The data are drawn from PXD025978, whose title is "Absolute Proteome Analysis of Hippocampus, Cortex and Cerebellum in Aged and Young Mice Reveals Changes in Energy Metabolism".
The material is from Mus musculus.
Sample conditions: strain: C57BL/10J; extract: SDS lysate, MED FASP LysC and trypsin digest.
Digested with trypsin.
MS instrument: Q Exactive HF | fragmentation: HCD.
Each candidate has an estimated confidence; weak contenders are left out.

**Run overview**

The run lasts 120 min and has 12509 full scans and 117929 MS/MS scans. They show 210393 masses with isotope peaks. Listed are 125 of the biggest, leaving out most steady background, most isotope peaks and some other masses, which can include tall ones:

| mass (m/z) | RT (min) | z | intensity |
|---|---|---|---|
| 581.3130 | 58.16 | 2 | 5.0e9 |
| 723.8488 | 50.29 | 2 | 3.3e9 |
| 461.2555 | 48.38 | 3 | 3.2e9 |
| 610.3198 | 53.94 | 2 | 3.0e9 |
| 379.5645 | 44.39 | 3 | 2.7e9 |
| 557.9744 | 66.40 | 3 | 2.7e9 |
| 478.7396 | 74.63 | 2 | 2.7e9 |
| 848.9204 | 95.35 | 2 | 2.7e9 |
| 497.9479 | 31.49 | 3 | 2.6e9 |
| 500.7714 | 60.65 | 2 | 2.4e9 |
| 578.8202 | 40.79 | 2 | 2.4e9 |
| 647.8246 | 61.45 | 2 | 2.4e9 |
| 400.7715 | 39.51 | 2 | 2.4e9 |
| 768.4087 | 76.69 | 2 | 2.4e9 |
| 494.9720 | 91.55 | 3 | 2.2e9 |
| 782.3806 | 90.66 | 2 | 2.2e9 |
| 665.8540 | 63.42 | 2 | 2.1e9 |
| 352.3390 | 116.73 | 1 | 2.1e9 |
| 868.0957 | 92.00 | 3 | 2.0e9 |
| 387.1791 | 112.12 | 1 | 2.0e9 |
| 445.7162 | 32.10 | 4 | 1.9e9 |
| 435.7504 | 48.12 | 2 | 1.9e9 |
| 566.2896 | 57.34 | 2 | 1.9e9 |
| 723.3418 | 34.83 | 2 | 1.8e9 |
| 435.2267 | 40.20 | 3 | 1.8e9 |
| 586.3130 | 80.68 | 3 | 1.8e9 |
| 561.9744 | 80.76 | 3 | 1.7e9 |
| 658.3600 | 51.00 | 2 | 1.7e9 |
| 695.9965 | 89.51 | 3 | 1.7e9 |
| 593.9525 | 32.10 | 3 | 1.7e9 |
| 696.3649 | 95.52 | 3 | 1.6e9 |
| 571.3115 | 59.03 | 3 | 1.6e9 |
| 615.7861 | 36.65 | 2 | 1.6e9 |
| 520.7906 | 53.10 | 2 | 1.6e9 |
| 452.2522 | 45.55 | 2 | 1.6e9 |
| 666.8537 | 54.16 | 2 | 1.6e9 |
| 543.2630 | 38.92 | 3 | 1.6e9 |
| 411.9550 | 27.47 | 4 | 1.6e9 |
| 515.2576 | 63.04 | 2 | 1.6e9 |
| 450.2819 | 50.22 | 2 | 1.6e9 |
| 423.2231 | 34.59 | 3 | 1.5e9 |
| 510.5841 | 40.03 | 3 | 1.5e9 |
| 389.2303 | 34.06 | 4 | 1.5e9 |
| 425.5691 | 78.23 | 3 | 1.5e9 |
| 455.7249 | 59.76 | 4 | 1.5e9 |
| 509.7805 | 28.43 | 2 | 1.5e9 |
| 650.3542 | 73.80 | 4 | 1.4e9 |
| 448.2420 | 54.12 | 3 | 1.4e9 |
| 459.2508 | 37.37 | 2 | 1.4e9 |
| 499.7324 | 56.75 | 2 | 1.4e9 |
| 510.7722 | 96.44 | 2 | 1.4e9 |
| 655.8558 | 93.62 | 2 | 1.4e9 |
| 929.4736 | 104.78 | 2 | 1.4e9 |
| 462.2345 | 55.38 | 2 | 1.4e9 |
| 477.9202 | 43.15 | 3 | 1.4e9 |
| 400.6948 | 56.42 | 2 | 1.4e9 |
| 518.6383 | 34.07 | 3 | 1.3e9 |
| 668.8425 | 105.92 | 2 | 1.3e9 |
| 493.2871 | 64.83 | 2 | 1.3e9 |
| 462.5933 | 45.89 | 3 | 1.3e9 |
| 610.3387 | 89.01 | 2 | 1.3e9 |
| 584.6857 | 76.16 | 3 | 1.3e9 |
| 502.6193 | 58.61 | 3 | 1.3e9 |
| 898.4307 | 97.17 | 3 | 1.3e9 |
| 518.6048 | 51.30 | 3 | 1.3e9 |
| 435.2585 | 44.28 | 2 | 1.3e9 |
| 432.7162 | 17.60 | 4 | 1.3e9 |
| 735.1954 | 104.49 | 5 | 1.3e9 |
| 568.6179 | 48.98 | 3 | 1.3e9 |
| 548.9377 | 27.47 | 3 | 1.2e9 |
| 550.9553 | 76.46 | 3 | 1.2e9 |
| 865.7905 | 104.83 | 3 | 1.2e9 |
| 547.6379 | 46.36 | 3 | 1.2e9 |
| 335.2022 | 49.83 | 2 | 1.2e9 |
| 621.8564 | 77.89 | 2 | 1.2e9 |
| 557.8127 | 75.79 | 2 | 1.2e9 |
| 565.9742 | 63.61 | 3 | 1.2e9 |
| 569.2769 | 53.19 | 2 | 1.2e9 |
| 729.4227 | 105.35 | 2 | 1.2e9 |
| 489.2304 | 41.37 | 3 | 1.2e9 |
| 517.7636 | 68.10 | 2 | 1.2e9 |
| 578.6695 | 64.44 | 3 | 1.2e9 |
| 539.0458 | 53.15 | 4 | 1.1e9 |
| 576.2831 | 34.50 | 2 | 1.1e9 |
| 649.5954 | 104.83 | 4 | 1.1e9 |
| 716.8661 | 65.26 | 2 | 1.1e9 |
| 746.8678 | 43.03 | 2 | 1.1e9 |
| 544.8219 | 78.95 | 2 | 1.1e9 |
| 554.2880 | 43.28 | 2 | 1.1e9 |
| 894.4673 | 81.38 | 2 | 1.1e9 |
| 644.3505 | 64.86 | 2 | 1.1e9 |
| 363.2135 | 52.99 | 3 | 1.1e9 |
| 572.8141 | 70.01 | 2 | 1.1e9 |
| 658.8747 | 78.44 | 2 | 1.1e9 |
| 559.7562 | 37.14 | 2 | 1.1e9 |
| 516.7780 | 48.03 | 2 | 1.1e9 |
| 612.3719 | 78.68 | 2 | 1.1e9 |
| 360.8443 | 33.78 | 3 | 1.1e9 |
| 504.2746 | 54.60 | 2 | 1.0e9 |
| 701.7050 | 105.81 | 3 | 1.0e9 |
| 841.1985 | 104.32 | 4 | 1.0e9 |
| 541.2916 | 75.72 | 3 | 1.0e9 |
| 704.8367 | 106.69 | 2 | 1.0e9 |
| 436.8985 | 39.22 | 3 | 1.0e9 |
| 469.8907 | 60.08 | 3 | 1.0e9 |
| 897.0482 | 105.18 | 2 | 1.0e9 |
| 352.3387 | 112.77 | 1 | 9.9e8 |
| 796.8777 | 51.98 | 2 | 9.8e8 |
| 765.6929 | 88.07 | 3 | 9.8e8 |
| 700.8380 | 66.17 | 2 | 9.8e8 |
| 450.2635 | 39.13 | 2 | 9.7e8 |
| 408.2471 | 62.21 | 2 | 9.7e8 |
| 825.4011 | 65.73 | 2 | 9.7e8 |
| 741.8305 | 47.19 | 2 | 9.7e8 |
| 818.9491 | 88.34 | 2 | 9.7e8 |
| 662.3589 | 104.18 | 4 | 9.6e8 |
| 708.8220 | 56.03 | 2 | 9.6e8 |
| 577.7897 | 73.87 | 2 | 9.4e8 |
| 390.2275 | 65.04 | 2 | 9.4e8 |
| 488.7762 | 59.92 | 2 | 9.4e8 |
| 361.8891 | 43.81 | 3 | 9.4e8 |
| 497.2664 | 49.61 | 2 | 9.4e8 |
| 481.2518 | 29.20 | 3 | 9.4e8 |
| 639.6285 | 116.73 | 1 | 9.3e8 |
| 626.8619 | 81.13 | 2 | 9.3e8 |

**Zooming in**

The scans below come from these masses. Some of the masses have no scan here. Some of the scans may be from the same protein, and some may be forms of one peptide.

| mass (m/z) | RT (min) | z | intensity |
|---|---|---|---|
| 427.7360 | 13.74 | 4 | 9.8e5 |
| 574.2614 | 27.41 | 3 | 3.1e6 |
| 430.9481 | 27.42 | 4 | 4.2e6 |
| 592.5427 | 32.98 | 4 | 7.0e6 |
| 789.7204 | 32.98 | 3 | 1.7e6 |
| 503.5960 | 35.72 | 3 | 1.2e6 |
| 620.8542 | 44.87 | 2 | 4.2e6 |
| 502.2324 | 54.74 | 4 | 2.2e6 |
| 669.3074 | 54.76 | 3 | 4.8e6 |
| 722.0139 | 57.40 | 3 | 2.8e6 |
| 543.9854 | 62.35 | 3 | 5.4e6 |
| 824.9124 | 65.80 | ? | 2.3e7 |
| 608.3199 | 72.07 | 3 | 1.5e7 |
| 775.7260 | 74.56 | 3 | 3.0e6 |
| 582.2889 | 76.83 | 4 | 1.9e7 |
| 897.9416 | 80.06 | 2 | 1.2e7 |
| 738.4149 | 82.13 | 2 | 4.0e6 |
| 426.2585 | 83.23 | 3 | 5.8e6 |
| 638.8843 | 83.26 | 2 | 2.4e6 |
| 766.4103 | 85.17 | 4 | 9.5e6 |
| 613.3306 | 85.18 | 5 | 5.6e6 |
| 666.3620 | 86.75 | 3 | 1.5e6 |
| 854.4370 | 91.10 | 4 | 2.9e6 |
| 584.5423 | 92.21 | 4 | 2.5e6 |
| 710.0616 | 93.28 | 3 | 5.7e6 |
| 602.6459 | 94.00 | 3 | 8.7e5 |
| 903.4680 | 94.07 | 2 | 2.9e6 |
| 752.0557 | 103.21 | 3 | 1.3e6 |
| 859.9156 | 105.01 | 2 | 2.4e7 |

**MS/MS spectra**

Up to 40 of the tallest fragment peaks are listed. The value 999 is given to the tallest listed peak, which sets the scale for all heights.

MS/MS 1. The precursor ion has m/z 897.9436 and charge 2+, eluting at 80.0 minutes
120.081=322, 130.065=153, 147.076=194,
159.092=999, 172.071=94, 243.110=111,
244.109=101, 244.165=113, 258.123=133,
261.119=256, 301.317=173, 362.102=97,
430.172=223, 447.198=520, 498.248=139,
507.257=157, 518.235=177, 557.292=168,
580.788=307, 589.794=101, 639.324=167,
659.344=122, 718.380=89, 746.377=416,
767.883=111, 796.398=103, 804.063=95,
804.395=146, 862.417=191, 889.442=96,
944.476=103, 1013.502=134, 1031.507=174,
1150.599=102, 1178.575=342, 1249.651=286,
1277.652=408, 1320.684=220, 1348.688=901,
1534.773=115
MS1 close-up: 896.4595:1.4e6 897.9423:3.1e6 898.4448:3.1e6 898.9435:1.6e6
Top hit: unidentified

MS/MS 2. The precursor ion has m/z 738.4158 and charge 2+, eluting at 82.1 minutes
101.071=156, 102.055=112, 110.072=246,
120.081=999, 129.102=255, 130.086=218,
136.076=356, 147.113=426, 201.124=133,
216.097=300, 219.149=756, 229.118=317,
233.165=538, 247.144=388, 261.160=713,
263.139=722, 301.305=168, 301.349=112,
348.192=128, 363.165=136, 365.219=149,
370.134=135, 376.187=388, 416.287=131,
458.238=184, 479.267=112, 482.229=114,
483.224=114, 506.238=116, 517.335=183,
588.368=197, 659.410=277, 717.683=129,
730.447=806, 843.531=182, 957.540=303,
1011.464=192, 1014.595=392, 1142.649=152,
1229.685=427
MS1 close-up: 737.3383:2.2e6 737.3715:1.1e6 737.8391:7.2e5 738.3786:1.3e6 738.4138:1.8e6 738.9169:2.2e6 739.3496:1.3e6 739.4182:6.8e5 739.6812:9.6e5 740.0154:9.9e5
Top hit: VFSGAGNIAAATGLVK [0.99]
Fragment ions:
147.113  y1
416.287  y4
517.335  y5
588.368  y6
659.410  y7
730.447  y8
843.531  y9
1014.595  y11
1142.649  y13
1229.685  y14
247.144  b2
129.102  y1-18
130.086  y1-17
219.149  a2
216.097  internal-SGA
363.165  internal-FSGA
120.081  imm F

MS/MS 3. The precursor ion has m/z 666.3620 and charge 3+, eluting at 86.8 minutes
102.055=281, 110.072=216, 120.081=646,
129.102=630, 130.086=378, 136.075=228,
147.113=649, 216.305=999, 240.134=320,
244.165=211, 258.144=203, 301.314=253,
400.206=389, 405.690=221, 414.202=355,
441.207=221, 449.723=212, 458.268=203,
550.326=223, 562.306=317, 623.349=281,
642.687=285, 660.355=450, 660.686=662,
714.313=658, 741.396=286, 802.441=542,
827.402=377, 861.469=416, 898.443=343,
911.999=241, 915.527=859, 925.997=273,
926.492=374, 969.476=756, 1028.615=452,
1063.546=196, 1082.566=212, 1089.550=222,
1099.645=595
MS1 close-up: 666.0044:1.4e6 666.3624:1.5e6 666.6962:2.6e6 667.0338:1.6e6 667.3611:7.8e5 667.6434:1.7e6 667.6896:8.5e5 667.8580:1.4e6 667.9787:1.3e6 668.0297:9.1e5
Top hit: ENREANLAAIIERLQEK [0.99]
Fragment ions:
147.113  y1
802.441  y6
915.527  y7
458.268  y7^2
1028.615  y8
1099.645  y9
550.326  y9^2
623.349  y16^3
714.313  b6
827.402  b7
414.202  b7^2
898.443  b8
449.723  b8^2
969.476  b9
1082.566  b10
861.469  b15^2
925.997  b16^2
129.102  y1-18
130.086  y1-17
258.144  y2-18
405.690  b7-17^2
441.207  b8-17^2
102.055  a1
660.355  p-18^3
660.686  p-17^3
926.492  b16^2+i

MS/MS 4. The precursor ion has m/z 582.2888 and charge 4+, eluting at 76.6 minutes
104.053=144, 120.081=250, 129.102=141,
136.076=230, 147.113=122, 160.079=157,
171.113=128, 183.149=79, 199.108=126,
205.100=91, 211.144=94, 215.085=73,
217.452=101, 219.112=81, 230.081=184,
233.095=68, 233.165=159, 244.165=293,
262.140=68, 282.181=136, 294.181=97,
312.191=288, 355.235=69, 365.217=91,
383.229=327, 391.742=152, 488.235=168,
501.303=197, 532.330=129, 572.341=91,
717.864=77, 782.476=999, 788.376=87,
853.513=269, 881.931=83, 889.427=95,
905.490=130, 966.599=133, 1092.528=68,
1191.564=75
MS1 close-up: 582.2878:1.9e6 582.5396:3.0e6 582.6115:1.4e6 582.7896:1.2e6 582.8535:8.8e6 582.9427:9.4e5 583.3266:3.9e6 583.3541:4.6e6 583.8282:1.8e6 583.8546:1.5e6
Top hit: MTAFIVERDFGGITN[Deamidated]GKPEDK [0.85] / something else [0.15]
Fragment ions:
147.113  y1
262.140  y2
488.235  y4
788.376  y7
889.427  y8
881.931  y16^2
233.095  b2
129.102  y1-18
215.085  b2-18
205.100  a2
104.053  imm M
120.081  imm F

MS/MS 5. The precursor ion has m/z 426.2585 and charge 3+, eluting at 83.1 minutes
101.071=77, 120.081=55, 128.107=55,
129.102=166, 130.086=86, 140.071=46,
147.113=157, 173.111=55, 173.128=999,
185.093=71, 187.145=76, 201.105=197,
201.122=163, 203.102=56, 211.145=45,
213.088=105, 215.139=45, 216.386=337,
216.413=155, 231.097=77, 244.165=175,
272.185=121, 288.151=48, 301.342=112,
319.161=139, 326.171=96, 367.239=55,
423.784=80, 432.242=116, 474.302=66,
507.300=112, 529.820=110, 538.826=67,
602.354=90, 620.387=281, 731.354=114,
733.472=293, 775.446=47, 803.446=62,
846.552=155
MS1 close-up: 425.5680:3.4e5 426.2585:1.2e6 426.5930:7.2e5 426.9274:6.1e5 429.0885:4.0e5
Top hit: TVETLLLRFGK [0.99]
Fragment ions:
147.113  y1
507.300  y4
620.387  y5
733.472  y6
367.239  y6^2
846.552  y7
423.784  y7^2
474.302  y8^2
538.826  y9^2
201.122  b2
129.102  y1-18
130.086  y1-17
529.820  y9-18^2
173.128  a2
187.145  internal-TL-28
203.102  internal-ET-28
213.088  internal-ET-18
215.139  internal-TL
231.097  internal-ET
120.081  imm F

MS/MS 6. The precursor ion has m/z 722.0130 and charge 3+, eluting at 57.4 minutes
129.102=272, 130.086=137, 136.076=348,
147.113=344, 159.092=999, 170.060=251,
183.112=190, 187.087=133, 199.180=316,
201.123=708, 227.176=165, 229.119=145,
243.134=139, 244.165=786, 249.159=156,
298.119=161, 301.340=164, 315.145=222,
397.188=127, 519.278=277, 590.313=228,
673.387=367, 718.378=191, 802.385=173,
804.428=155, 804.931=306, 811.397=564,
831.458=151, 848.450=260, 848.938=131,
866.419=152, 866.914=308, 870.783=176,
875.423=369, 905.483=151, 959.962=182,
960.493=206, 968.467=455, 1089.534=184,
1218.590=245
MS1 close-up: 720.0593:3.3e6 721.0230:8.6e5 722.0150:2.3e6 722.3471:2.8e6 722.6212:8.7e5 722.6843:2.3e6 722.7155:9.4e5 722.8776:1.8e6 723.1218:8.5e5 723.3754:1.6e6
Top hit: EVWQSQRTDETMGTLGTPK [0.90]
Fragment ions:
147.113  y1
244.165  y2
673.387  y7
804.428  y8
905.483  y9
811.397  y15^2
875.423  y16^2
968.467  y17^2
229.119  b2
129.102  y1-18
130.086  y1-17
249.159  y5-18^2
802.385  y15-18^2
866.419  y16-18^2
866.914  y16-17^2
959.962  y17-17^2
397.188  b3-18
201.123  a2
315.145  internal-WQ
159.092  imm W
Probably mixed in: LLEEEIQAPTSSK (2+, m/z 722.88): b2 227.176, y5 519.278, y6 590.313, y8 831.458, y9 960.493, y11 1218.590

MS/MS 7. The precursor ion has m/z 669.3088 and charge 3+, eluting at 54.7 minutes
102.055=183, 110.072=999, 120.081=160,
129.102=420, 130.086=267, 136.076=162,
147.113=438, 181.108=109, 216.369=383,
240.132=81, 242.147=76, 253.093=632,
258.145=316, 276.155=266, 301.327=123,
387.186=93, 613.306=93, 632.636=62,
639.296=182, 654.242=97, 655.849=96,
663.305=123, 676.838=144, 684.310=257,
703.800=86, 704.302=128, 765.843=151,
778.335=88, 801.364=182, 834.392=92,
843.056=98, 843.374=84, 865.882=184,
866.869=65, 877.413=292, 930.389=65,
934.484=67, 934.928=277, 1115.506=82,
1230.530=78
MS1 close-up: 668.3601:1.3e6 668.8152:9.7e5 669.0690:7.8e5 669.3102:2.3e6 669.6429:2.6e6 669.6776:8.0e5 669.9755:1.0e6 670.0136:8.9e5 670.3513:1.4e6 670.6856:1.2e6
Top hit: HDSGAADLERVTDYAEEK [0.90]
Fragment ions:
147.113  y1
276.155  y2
639.296  y5
676.838  y11^2
877.413  y16^2
934.928  y17^2
253.093  b2
654.242  b7
684.310  b13^2
765.843  b14^2
801.364  b15^2
865.882  b16^2
129.102  y1-18
130.086  y1-17
258.145  y2-18
387.186  y3-18
663.305  p-18^3
102.055  imm E
110.072  imm H
136.076  imm Y

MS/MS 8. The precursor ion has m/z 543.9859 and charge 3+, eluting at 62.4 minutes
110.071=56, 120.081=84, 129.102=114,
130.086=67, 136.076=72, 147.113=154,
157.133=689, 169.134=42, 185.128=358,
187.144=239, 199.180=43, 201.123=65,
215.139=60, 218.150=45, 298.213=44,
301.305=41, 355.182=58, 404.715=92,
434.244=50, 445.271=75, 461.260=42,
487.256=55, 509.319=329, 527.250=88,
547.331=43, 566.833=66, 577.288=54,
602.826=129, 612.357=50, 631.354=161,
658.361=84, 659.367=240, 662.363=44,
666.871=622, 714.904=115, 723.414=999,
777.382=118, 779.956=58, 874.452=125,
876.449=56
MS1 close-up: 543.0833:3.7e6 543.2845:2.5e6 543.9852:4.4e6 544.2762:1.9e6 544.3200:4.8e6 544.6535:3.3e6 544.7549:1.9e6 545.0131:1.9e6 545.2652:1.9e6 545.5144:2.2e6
Top hit: ALLAEDARFQRLVK [0.99]
Fragment ions:
147.113  y1
509.319  y8^2
566.833  y9^2
631.354  y10^2
666.871  y11^2
723.414  y12^2
779.956  y13^2
185.128  b2
298.213  b3
129.102  y1-18
130.086  y1-17
658.361  y11-17^2
714.904  y12-17^2
157.133  a2
120.081  imm F

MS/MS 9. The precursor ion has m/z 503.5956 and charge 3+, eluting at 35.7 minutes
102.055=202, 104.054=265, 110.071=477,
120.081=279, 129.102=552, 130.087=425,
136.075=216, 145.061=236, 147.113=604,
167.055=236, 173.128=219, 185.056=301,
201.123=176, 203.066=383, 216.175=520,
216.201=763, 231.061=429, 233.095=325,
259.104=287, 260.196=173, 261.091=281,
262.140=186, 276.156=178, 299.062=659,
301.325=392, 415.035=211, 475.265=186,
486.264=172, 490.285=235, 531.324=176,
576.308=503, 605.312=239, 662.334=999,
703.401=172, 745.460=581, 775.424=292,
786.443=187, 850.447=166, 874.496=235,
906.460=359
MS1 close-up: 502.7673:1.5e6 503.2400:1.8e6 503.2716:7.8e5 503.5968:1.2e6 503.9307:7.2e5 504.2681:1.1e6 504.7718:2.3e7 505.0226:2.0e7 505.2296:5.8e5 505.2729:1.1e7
Top hit: SGNVTTVM[Oxidation]ETIGRK [0.99]
Fragment ions:
147.113  y1
850.447  y7
475.265  y8^2
576.308  y10^2
145.061  b2
259.104  b3
129.102  y1-18
130.087  y1-17
786.443  y7-64
102.055  imm E
104.054  imm M

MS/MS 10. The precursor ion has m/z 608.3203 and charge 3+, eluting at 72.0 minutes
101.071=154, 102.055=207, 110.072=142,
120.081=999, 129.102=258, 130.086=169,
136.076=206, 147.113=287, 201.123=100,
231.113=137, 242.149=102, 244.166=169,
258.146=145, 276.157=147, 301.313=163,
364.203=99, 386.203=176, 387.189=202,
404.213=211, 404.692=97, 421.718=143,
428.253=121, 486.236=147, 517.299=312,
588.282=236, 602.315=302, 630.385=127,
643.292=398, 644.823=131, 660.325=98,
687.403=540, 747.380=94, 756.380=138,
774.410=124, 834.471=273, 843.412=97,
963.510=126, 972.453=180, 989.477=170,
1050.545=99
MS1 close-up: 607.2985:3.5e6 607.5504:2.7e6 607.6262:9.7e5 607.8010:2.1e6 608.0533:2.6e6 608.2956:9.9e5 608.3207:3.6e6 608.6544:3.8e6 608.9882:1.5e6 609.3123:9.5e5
Top hit: QFNRNLSEFGLIQEK [0.99]
Fragment ions:
147.113  y1
276.157  y2
404.213  y3
517.299  y4
630.385  y5
687.403  y6
834.471  y7
963.510  y8
1050.545  y9
660.325  b5
989.477  b8
774.410  b13^2
129.102  y1-18
130.086  y1-17
258.146  y2-18
386.203  y3-18
387.189  y3-17
643.292  b5-17
756.380  b6-17
843.412  b7-17
421.718  b7-18^2
972.453  b8-17
486.236  b8-18^2
588.282  b10-18^2
644.823  b11-18^2
101.071  a1
602.315  p-18^3
201.123  internal-LS
242.149  internal-IQ
102.055  imm E
120.081  imm F

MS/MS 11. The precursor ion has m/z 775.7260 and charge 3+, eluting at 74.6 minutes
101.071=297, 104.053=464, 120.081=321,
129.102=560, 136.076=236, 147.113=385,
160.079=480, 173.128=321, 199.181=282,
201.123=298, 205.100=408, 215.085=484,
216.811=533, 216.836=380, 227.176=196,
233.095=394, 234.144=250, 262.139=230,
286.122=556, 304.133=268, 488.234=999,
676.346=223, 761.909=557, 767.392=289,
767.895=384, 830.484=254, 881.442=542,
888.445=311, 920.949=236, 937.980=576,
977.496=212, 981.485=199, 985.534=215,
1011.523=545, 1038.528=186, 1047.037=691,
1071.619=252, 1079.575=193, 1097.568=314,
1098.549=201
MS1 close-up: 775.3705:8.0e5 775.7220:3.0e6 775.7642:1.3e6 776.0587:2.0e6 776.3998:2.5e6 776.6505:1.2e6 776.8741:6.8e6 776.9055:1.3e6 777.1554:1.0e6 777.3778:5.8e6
Relative to scan 4, this peptide measures about 0.97 Da lighter. Recurring here: scan 4's b2, y1, y2 and y4. Shifted by that mass, divided by the ion's charge: scan 4's y8 to 888.445, y16^2 to 881.442.
Top hit: MTAFIVERDFGGITNGKPEDK [0.99]
Fragment ions:
147.113  y1
262.139  y2
488.234  y4
888.445  y8
767.392  y14^2
881.442  y16^2
937.980  y17^2
1011.523  y18^2
1047.037  y19^2
1097.568  y20^2
233.095  b2
304.133  b3
129.102  y1-18
1098.549  y11-17
1038.528  y19-17^2
215.085  b2-18
286.122  b3-18
205.100  a2
104.053  imm M
120.081  imm F
767.895  y14^2+i

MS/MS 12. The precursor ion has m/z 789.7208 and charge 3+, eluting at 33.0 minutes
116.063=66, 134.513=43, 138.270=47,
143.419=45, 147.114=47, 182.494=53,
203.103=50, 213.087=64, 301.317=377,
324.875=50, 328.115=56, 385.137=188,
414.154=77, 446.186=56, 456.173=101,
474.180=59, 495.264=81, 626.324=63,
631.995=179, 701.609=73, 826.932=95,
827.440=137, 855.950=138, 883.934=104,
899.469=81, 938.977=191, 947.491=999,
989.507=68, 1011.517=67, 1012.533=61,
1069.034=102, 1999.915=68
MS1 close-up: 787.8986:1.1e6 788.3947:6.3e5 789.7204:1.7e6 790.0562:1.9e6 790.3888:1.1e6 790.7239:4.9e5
Top hit: ETDGAPSGPGPRQQPSALCARGSK [0.90]
Fragment ions:
147.114  y1
989.507  y10
495.264  y10^2
826.932  y16^2
947.491  y19^2
1011.517  y21^2
1069.034  y22^2
474.180  b5
938.977  y19-17^2
213.087  b2-18
328.115  b3-18
385.137  b4-18
456.173  b5-18
203.103  a2
446.186  a5
827.440  y16^2+i

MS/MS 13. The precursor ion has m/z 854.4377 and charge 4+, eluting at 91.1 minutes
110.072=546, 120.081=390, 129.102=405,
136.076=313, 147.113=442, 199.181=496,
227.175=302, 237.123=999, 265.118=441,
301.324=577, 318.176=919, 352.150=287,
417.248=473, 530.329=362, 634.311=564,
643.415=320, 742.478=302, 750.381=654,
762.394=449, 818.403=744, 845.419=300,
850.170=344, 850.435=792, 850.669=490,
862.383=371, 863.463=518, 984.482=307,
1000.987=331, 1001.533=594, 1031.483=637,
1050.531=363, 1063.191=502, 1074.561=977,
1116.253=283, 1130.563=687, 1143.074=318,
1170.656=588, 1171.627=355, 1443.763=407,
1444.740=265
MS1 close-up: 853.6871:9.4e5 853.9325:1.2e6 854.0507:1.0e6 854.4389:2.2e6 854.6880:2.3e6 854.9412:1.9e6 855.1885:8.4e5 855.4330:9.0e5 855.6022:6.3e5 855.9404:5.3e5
Top hit: LGIRGSNTCEVHFENTRVPVENVLGEVGGGFK [0.60] / something else [0.40]
Fragment ions:
147.113  y1
750.381  y8
863.463  y9
1074.561  y20^2
1143.074  y21^2
762.394  y21^3
1031.483  b10
1130.563  b11
634.311  b12^2
818.403  b22^3
129.102  y1-18
850.170  p-17^4
110.072  imm H
120.081  imm F

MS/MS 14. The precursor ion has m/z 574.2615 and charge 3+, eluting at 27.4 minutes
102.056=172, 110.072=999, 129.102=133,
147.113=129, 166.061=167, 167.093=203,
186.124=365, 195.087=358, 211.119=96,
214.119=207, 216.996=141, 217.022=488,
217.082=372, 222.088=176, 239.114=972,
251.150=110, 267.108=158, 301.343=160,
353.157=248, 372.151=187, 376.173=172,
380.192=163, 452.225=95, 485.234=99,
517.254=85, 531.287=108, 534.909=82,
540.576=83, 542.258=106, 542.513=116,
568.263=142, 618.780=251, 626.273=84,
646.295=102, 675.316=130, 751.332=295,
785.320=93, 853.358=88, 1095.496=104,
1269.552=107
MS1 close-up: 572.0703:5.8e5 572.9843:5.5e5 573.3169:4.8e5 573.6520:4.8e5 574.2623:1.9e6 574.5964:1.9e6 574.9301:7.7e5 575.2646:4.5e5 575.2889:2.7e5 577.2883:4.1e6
Top hit: THNVCASASVHEIHES [0.90]
Fragment ions:
372.151  y3
485.234  y4
751.332  y6
376.173  y6^2
1095.496  y10
1269.552  y12
540.576  y15^3
239.114  b2
353.157  b3
452.225  b4
626.273  b6
618.780  b12^2
675.316  b13^2
217.082  y2-18
853.358  b9-18
211.119  a2
568.263  p-18^3
186.124  internal-NV-28
214.119  internal-NV
251.150  internal-IH
267.108  internal-HE
380.192  internal-HEI
517.254  internal-HEIH
102.056  imm E
110.072  imm H

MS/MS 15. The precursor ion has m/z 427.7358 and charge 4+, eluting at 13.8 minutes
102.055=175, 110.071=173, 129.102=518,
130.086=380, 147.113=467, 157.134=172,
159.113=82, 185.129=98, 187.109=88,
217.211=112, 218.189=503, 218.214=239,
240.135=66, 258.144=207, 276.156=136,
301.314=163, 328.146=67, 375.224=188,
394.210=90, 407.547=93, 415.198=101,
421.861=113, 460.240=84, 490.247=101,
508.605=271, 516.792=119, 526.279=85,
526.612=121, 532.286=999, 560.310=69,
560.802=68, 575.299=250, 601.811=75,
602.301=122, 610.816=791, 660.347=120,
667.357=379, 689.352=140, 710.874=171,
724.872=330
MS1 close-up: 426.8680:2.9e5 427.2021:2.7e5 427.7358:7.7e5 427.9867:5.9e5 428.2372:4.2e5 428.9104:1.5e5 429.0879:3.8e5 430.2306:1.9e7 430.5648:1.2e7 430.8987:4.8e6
Top hit: LAAQRQRAHSVDVEK [0.98]
Fragment ions:
147.113  y1
276.156  y2
375.224  y3
490.247  y4
508.605  y13^3
532.286  y14^3
185.129  b2
516.792  b9^2
560.310  b10^2
667.357  b12^2
129.102  y1-18
130.086  y1-17
258.144  y2-18
157.134  a2
159.113  internal-SV-28
187.109  internal-SV
102.055  imm E
110.071  imm H

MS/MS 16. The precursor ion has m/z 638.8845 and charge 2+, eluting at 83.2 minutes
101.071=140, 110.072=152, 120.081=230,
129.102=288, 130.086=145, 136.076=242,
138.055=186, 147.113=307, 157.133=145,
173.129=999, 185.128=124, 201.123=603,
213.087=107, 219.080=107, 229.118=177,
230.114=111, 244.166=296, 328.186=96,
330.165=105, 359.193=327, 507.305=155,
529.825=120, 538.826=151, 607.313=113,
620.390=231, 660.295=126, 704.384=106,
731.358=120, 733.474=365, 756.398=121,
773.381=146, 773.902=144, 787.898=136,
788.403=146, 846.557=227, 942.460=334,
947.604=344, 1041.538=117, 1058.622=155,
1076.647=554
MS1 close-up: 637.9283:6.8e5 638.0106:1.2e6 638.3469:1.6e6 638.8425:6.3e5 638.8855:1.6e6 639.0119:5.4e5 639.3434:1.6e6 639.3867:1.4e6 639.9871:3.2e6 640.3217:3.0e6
The same neutral mass as scan 5, at another charge and at about the same time. Recurring here: that scan's b2, y1, y4, y5, y6, y7 and y9^2.
Top hit: TVETLLLRFGK [0.99]
Fragment ions:
147.113  y1
507.305  y4
620.390  y5
733.474  y6
846.557  y7
947.604  y8
1076.647  y9
538.826  y9^2
201.123  b2
330.165  b3
129.102  y1-18
130.086  y1-17
529.825  y9-18^2
173.129  a2
229.118  internal-VE
120.081  imm F

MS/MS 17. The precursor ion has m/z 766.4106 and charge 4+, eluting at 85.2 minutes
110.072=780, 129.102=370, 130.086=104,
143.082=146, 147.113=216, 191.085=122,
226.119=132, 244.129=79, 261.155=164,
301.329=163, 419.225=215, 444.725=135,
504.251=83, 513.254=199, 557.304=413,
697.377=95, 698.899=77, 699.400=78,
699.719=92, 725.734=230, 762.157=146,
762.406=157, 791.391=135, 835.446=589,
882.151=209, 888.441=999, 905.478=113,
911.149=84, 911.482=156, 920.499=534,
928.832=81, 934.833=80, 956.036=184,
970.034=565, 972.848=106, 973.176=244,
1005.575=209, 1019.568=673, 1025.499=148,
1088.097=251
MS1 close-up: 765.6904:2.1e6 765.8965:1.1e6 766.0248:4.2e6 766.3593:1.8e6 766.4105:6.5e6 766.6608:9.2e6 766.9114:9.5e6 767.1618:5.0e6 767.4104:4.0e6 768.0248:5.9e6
Top hit: LRDSLGRTVDLGLTGDLGVVHPSLGDSANK [0.90]
Fragment ions:
147.113  y1
261.155  y2
419.225  y4
791.391  y8
888.441  y9
444.725  y9^2
1025.499  y10
513.254  y10^2
697.377  y14^2
557.304  b10^2
698.899  b13^2
835.446  b16^2
920.499  b18^2
970.034  b19^2
1019.568  b20^2
1088.097  b21^2
725.734  b21^3
911.149  b27^3
934.833  b28^3
972.848  b29^3
129.102  y1-18
130.086  y1-17
244.129  y2-17
504.251  y10-18^2
762.157  p-17^4
110.072  imm H
699.400  b13^2+i
762.406  p-17^4+i
911.482  b27^3+i
973.176  b29^3+i

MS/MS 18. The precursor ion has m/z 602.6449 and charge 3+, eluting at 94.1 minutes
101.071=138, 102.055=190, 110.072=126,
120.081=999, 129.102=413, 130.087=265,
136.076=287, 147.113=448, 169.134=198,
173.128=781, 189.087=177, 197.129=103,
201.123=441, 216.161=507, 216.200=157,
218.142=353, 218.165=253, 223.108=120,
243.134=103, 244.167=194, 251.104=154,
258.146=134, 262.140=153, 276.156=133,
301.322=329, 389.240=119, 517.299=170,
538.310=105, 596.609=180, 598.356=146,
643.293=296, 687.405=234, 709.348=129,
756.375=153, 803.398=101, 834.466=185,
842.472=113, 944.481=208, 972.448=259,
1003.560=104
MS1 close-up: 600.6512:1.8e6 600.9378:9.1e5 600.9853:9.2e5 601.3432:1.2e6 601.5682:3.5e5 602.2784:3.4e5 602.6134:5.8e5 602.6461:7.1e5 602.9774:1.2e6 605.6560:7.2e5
Compared with scan 10, the neutral mass is about 17.03 Da lighter. The peaks in common include scan 10's y1, y2, y4, y6 and y7. Moved by the same mass: that scan's b5 to 643.293, b8 to 972.448.
Top hit: [Gln->pyro-Glu]-QFNRNLSEFGLIQEK [0.95]
Fragment ions:
147.113  y1
276.156  y2
517.299  y4
687.405  y6
834.466  y7
643.293  b5
756.375  b6
972.448  b8
129.102  y1-18
130.087  y1-17
258.146  y2-18
101.071  imm Q
102.055  imm E
120.081  imm F

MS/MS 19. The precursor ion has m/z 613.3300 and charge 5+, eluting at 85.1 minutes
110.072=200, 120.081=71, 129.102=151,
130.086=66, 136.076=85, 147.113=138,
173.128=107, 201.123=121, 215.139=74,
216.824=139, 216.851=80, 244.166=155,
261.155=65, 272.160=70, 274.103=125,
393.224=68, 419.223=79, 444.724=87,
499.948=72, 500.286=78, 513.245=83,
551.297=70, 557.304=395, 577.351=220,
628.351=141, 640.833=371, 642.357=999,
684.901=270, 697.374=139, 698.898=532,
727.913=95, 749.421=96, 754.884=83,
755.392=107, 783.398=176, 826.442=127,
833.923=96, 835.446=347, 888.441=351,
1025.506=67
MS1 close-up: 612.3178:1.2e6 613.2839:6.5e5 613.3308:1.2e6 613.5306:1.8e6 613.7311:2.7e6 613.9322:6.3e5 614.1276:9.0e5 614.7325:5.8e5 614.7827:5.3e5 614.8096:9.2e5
The same neutral mass as scan 17, in a different charge state and at about the same time. Shared peaks include scan 17's b16^2, y1, y2, y4, y9, y9^2, y10 and y14^2.
Top hit: LRDSLGRTVDLGLTGDLGVVHPSLGDSANK [0.90]
Fragment ions:
147.113  y1
261.155  y2
419.223  y4
888.441  y9
444.724  y9^2
1025.506  y10
640.833  y13^2
697.374  y14^2
754.884  y15^2
783.398  y16^2
833.923  y17^2
642.357  b6
557.304  b10^2
698.898  b13^2
749.421  b14^2
499.948  b14^3
835.446  b16^2
129.102  y1-18
130.086  y1-17
826.442  b16-18^2
173.128  internal-SL-28
201.123  internal-SL
215.139  internal-LT
272.160  internal-GLT
274.103  internal-TGD
393.224  internal-GVVH
110.072  imm H
500.286  b14^3+i
755.392  y15^2+i

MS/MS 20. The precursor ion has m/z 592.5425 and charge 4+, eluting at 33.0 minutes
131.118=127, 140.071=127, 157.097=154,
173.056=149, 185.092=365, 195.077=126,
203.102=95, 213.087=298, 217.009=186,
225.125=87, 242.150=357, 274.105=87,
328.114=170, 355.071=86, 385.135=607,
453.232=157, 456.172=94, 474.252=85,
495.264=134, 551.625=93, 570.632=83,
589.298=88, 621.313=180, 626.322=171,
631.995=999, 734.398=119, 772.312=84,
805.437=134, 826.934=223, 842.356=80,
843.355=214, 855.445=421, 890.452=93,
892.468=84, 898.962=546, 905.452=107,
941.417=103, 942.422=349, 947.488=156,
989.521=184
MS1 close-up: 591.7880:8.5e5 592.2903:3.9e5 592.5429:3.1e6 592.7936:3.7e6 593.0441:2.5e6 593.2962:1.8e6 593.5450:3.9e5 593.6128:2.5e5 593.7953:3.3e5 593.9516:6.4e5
Same neutral mass as scan 12, in a different charge state and at about the same time. The peaks in common include that scan's y10, y10^2, y16^2 and y19^2.
Top hit: ETDGAPSGPGPRQQPSALCARGSK [0.90]
Fragment ions:
621.313  y6
734.398  y7
805.437  y8
892.468  y9
989.521  y10
495.264  y10^2
826.934  y16^2
551.625  y16^3
855.445  y17^2
570.632  y17^3
898.962  y18^2
947.488  y19^2
631.995  y19^3
890.452  y18-17^2
213.087  b2-18
328.114  b3-18
385.135  b4-18
456.172  b5-18
203.102  a2
157.097  internal-PS-28
173.056  internal-DG
185.092  internal-PS
274.105  internal-TDG

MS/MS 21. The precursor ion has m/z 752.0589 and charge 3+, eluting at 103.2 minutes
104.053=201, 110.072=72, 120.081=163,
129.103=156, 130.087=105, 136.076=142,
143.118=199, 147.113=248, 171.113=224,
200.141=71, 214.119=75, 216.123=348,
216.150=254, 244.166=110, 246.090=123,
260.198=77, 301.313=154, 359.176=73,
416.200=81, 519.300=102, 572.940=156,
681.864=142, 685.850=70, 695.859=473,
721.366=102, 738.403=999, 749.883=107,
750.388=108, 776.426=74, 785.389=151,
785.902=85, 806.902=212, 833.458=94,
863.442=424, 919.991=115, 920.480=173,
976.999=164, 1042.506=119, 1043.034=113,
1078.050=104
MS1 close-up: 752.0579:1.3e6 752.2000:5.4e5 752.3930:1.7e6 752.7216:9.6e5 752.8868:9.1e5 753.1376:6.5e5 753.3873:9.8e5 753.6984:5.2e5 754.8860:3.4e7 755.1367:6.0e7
Top hit: VAMNILNSGRFSMGSAVAGMLK [0.90]
Fragment ions:
147.113  y1
260.198  y2
519.300  y5
776.426  y8
833.458  y9
749.883  y15^2
806.902  y16^2
863.442  y17^2
919.991  y18^2
976.999  y19^2
1078.050  y21^2
171.113  b2
416.200  b4
129.103  y1-18
130.087  y1-17
216.123  y4-17^2
738.403  b7-18
143.118  a2
246.090  internal-MN
359.176  internal-MNI
104.053  imm M
120.081  imm F
750.388  y15^2+i

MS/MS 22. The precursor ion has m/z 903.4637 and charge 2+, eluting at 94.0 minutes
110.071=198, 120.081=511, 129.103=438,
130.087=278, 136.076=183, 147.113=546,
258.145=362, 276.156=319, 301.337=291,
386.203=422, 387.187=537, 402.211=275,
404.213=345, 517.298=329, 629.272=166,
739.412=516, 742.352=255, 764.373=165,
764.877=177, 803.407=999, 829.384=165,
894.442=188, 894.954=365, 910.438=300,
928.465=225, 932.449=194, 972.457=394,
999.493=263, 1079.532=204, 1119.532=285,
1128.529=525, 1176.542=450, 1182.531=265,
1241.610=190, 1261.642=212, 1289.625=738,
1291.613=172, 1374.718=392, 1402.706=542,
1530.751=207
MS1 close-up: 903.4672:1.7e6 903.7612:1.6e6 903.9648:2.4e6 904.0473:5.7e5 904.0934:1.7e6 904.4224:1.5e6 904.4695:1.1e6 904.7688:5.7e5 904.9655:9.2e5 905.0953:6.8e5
The same neutral mass as scan 18, in a different charge state and at about the same time. Recurring here: that scan's b8, y1, y2 and y4.
Top hit: [Gln->pyro-Glu]-QFNRNLSEFGLIQEK [0.99]
Fragment ions:
147.113  y1
276.156  y2
404.213  y3
517.298  y4
972.457  b8
1119.532  b9
1176.542  b10
1289.625  b11
1402.706  b12
1530.751  b13
129.103  y1-18
130.087  y1-17
258.145  y2-18
386.203  y3-18
387.187  y3-17
1374.718  a12
894.954  p-17^2
120.081  imm F
Probably mixed in: AYHEQLSVAEITNACFEPANQM[Oxidation]VK (3+, m/z 903.76): b5 629.272, b6 742.352, y7 803.407, b7 829.384, y8 932.449, b9 999.493, b10 1128.529, y10 1182.531, b11 1241.610

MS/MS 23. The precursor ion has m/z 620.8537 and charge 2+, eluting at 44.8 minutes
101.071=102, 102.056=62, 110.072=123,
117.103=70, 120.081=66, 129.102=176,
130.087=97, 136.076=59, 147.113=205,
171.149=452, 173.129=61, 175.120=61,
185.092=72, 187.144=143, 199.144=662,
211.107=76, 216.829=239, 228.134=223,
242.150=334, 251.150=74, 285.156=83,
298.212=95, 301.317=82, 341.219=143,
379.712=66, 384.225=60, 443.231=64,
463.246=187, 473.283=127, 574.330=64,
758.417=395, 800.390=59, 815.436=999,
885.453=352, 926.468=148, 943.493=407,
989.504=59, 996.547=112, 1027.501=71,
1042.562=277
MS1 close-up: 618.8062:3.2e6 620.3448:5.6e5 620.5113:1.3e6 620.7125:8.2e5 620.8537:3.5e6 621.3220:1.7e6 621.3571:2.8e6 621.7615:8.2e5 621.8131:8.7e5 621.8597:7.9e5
Top hit: VVVQGPSTGQLR [0.99]
Fragment ions:
175.120  y1
473.283  y4
574.330  y5
758.417  y7
379.712  y7^2
815.436  y8
943.493  y9
1042.562  y10
199.144  b2
298.212  b3
926.468  y9-17
463.246  y9-18^2
171.149  a2
185.092  internal-PS
228.134  internal-VQ
242.150  internal-QL
285.156  internal-VQG
384.225  internal-VVQG
101.071  imm Q

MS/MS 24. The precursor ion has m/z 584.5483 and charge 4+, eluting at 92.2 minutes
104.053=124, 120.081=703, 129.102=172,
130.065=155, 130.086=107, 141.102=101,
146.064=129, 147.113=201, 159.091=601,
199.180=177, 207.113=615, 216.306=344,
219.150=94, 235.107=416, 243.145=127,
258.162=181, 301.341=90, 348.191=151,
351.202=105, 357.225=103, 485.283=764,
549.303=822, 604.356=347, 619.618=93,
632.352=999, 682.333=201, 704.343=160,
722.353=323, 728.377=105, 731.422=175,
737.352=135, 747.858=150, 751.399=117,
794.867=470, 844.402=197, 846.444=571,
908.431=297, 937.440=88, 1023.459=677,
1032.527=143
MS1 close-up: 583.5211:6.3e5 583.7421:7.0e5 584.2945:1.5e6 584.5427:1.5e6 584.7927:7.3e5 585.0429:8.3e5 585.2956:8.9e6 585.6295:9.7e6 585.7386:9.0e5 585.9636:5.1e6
Top hit: KEDLELIMTEMEISRAAAER [0.60] / something else [0.40]
Fragment ions:
682.333  y12^2
747.858  y13^2
728.377  b6
104.053  imm M

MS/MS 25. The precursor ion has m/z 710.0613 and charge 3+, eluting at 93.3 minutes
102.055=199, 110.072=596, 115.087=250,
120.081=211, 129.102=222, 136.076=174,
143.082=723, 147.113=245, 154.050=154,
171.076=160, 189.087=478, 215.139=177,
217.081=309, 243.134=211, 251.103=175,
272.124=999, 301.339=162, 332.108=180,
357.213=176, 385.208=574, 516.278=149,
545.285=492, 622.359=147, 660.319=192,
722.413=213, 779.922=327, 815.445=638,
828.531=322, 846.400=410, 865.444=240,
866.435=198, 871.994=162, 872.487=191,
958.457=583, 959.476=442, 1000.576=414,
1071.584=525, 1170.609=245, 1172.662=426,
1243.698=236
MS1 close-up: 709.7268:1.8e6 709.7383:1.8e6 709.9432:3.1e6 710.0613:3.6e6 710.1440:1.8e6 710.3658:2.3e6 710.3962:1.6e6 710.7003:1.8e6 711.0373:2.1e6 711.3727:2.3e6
Top hit: no peptide assigned
Some peaks fit a peptide that may have been co-isolated: AAELIANSLATAGDGLIELRK (3+, m/z 709.40): b2 143.082, y1 147.113, b3 272.124, b4 385.208, y7 828.531, y9 1000.576, y11 1172.662, y12 1243.698

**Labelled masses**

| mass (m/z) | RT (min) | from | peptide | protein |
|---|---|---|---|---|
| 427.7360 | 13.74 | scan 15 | LAAQRQRAHSVDVEK | Ccsap |
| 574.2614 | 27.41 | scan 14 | THNVCASASVHEIHES | Ccsap |
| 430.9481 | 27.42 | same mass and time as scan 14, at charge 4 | THNVCASASVHEIHES | Ccsap |
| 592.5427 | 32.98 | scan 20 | ETDGAPSGPGPRQQPSALCARGSK | Ccsap |
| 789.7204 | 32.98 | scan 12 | ETDGAPSGPGPRQQPSALCARGSK | Ccsap |
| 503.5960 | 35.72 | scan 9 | SGNVTTVM[Oxidation]ETIGRK | Acad9 |
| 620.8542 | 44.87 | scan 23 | VVVQGPSTGQLR | Aftph |
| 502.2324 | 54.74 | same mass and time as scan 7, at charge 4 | HDSGAADLERVTDYAEEK | Hypk |
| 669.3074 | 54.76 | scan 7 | HDSGAADLERVTDYAEEK | Hypk |
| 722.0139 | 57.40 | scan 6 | EVWQSQRTDETMGTLGTPK | Aftph |
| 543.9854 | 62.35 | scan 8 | ALLAEDARFQRLVK | Tbrg4 |
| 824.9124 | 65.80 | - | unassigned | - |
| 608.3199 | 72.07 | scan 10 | QFNRNLSEFGLIQEK | Acad9 |
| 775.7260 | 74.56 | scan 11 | MTAFIVERDFGGITNGKPEDK | Acad9 |
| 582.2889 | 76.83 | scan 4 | MTAFIVERDFGGITN[Deamidated]GKPEDK | Acad9 |
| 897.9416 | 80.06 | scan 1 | unassigned | - |
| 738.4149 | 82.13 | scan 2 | VFSGAGNIAAATGLVK | Sncb |
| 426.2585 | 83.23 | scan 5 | TVETLLLRFGK | Acad9 |
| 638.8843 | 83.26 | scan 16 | TVETLLLRFGK | Acad9 |
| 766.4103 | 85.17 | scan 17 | LRDSLGRTVDLGLTGDLGVVHPSLGDSANK | Acad9 |
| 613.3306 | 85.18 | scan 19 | LRDSLGRTVDLGLTGDLGVVHPSLGDSANK | Acad9 |
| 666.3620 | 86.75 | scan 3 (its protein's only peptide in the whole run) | ENREANLAAIIERLQEK | Stmn2 (rests on one peptide) |
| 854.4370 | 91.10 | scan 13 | LGIRGSNTCEVHFENTRVPVENVLGEVGGGFK (uncertain) | Acad9, if the peptide is right |
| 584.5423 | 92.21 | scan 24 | KEDLELIMTEMEISRAAAER (uncertain) | Hypk, if the peptide is right |
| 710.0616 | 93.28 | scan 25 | unassigned | - |
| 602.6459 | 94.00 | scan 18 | [Gln->pyro-Glu]-QFNRNLSEFGLIQEK | Acad9 |
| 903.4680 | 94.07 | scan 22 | [Gln->pyro-Glu]-QFNRNLSEFGLIQEK | Acad9 |
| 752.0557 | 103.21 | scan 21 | VAMNILNSGRFSMGSAVAGMLK | Acad9 |
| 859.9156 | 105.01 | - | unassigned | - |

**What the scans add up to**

- Scans 4, 5, 9, 10, 11, 16, 17, 18, 19, 21 and 22: 6 peptides of Complex I assembly factor ACAD9, mitochondrial (Acad9, Q8JZN5). These scans cover residues 246-266, 299-320, 335-349, 461-504 and 515-525 of its 625 residues. Scan 13 may belong here too.
- Scans 6 and 23: 2 peptides of Aftiphilin (Aftph, Q80WT5). These scans cover residues 137-148 and 597-615 of its 931 residues.
- Scans 12, 14, 15 and 20: 3 peptides of Centriole, cilia and spindle-associated protein (Ccsap, Q8QZT2). These scans cover residues 123-146, 183-198 and 213-227 of its 252 residues.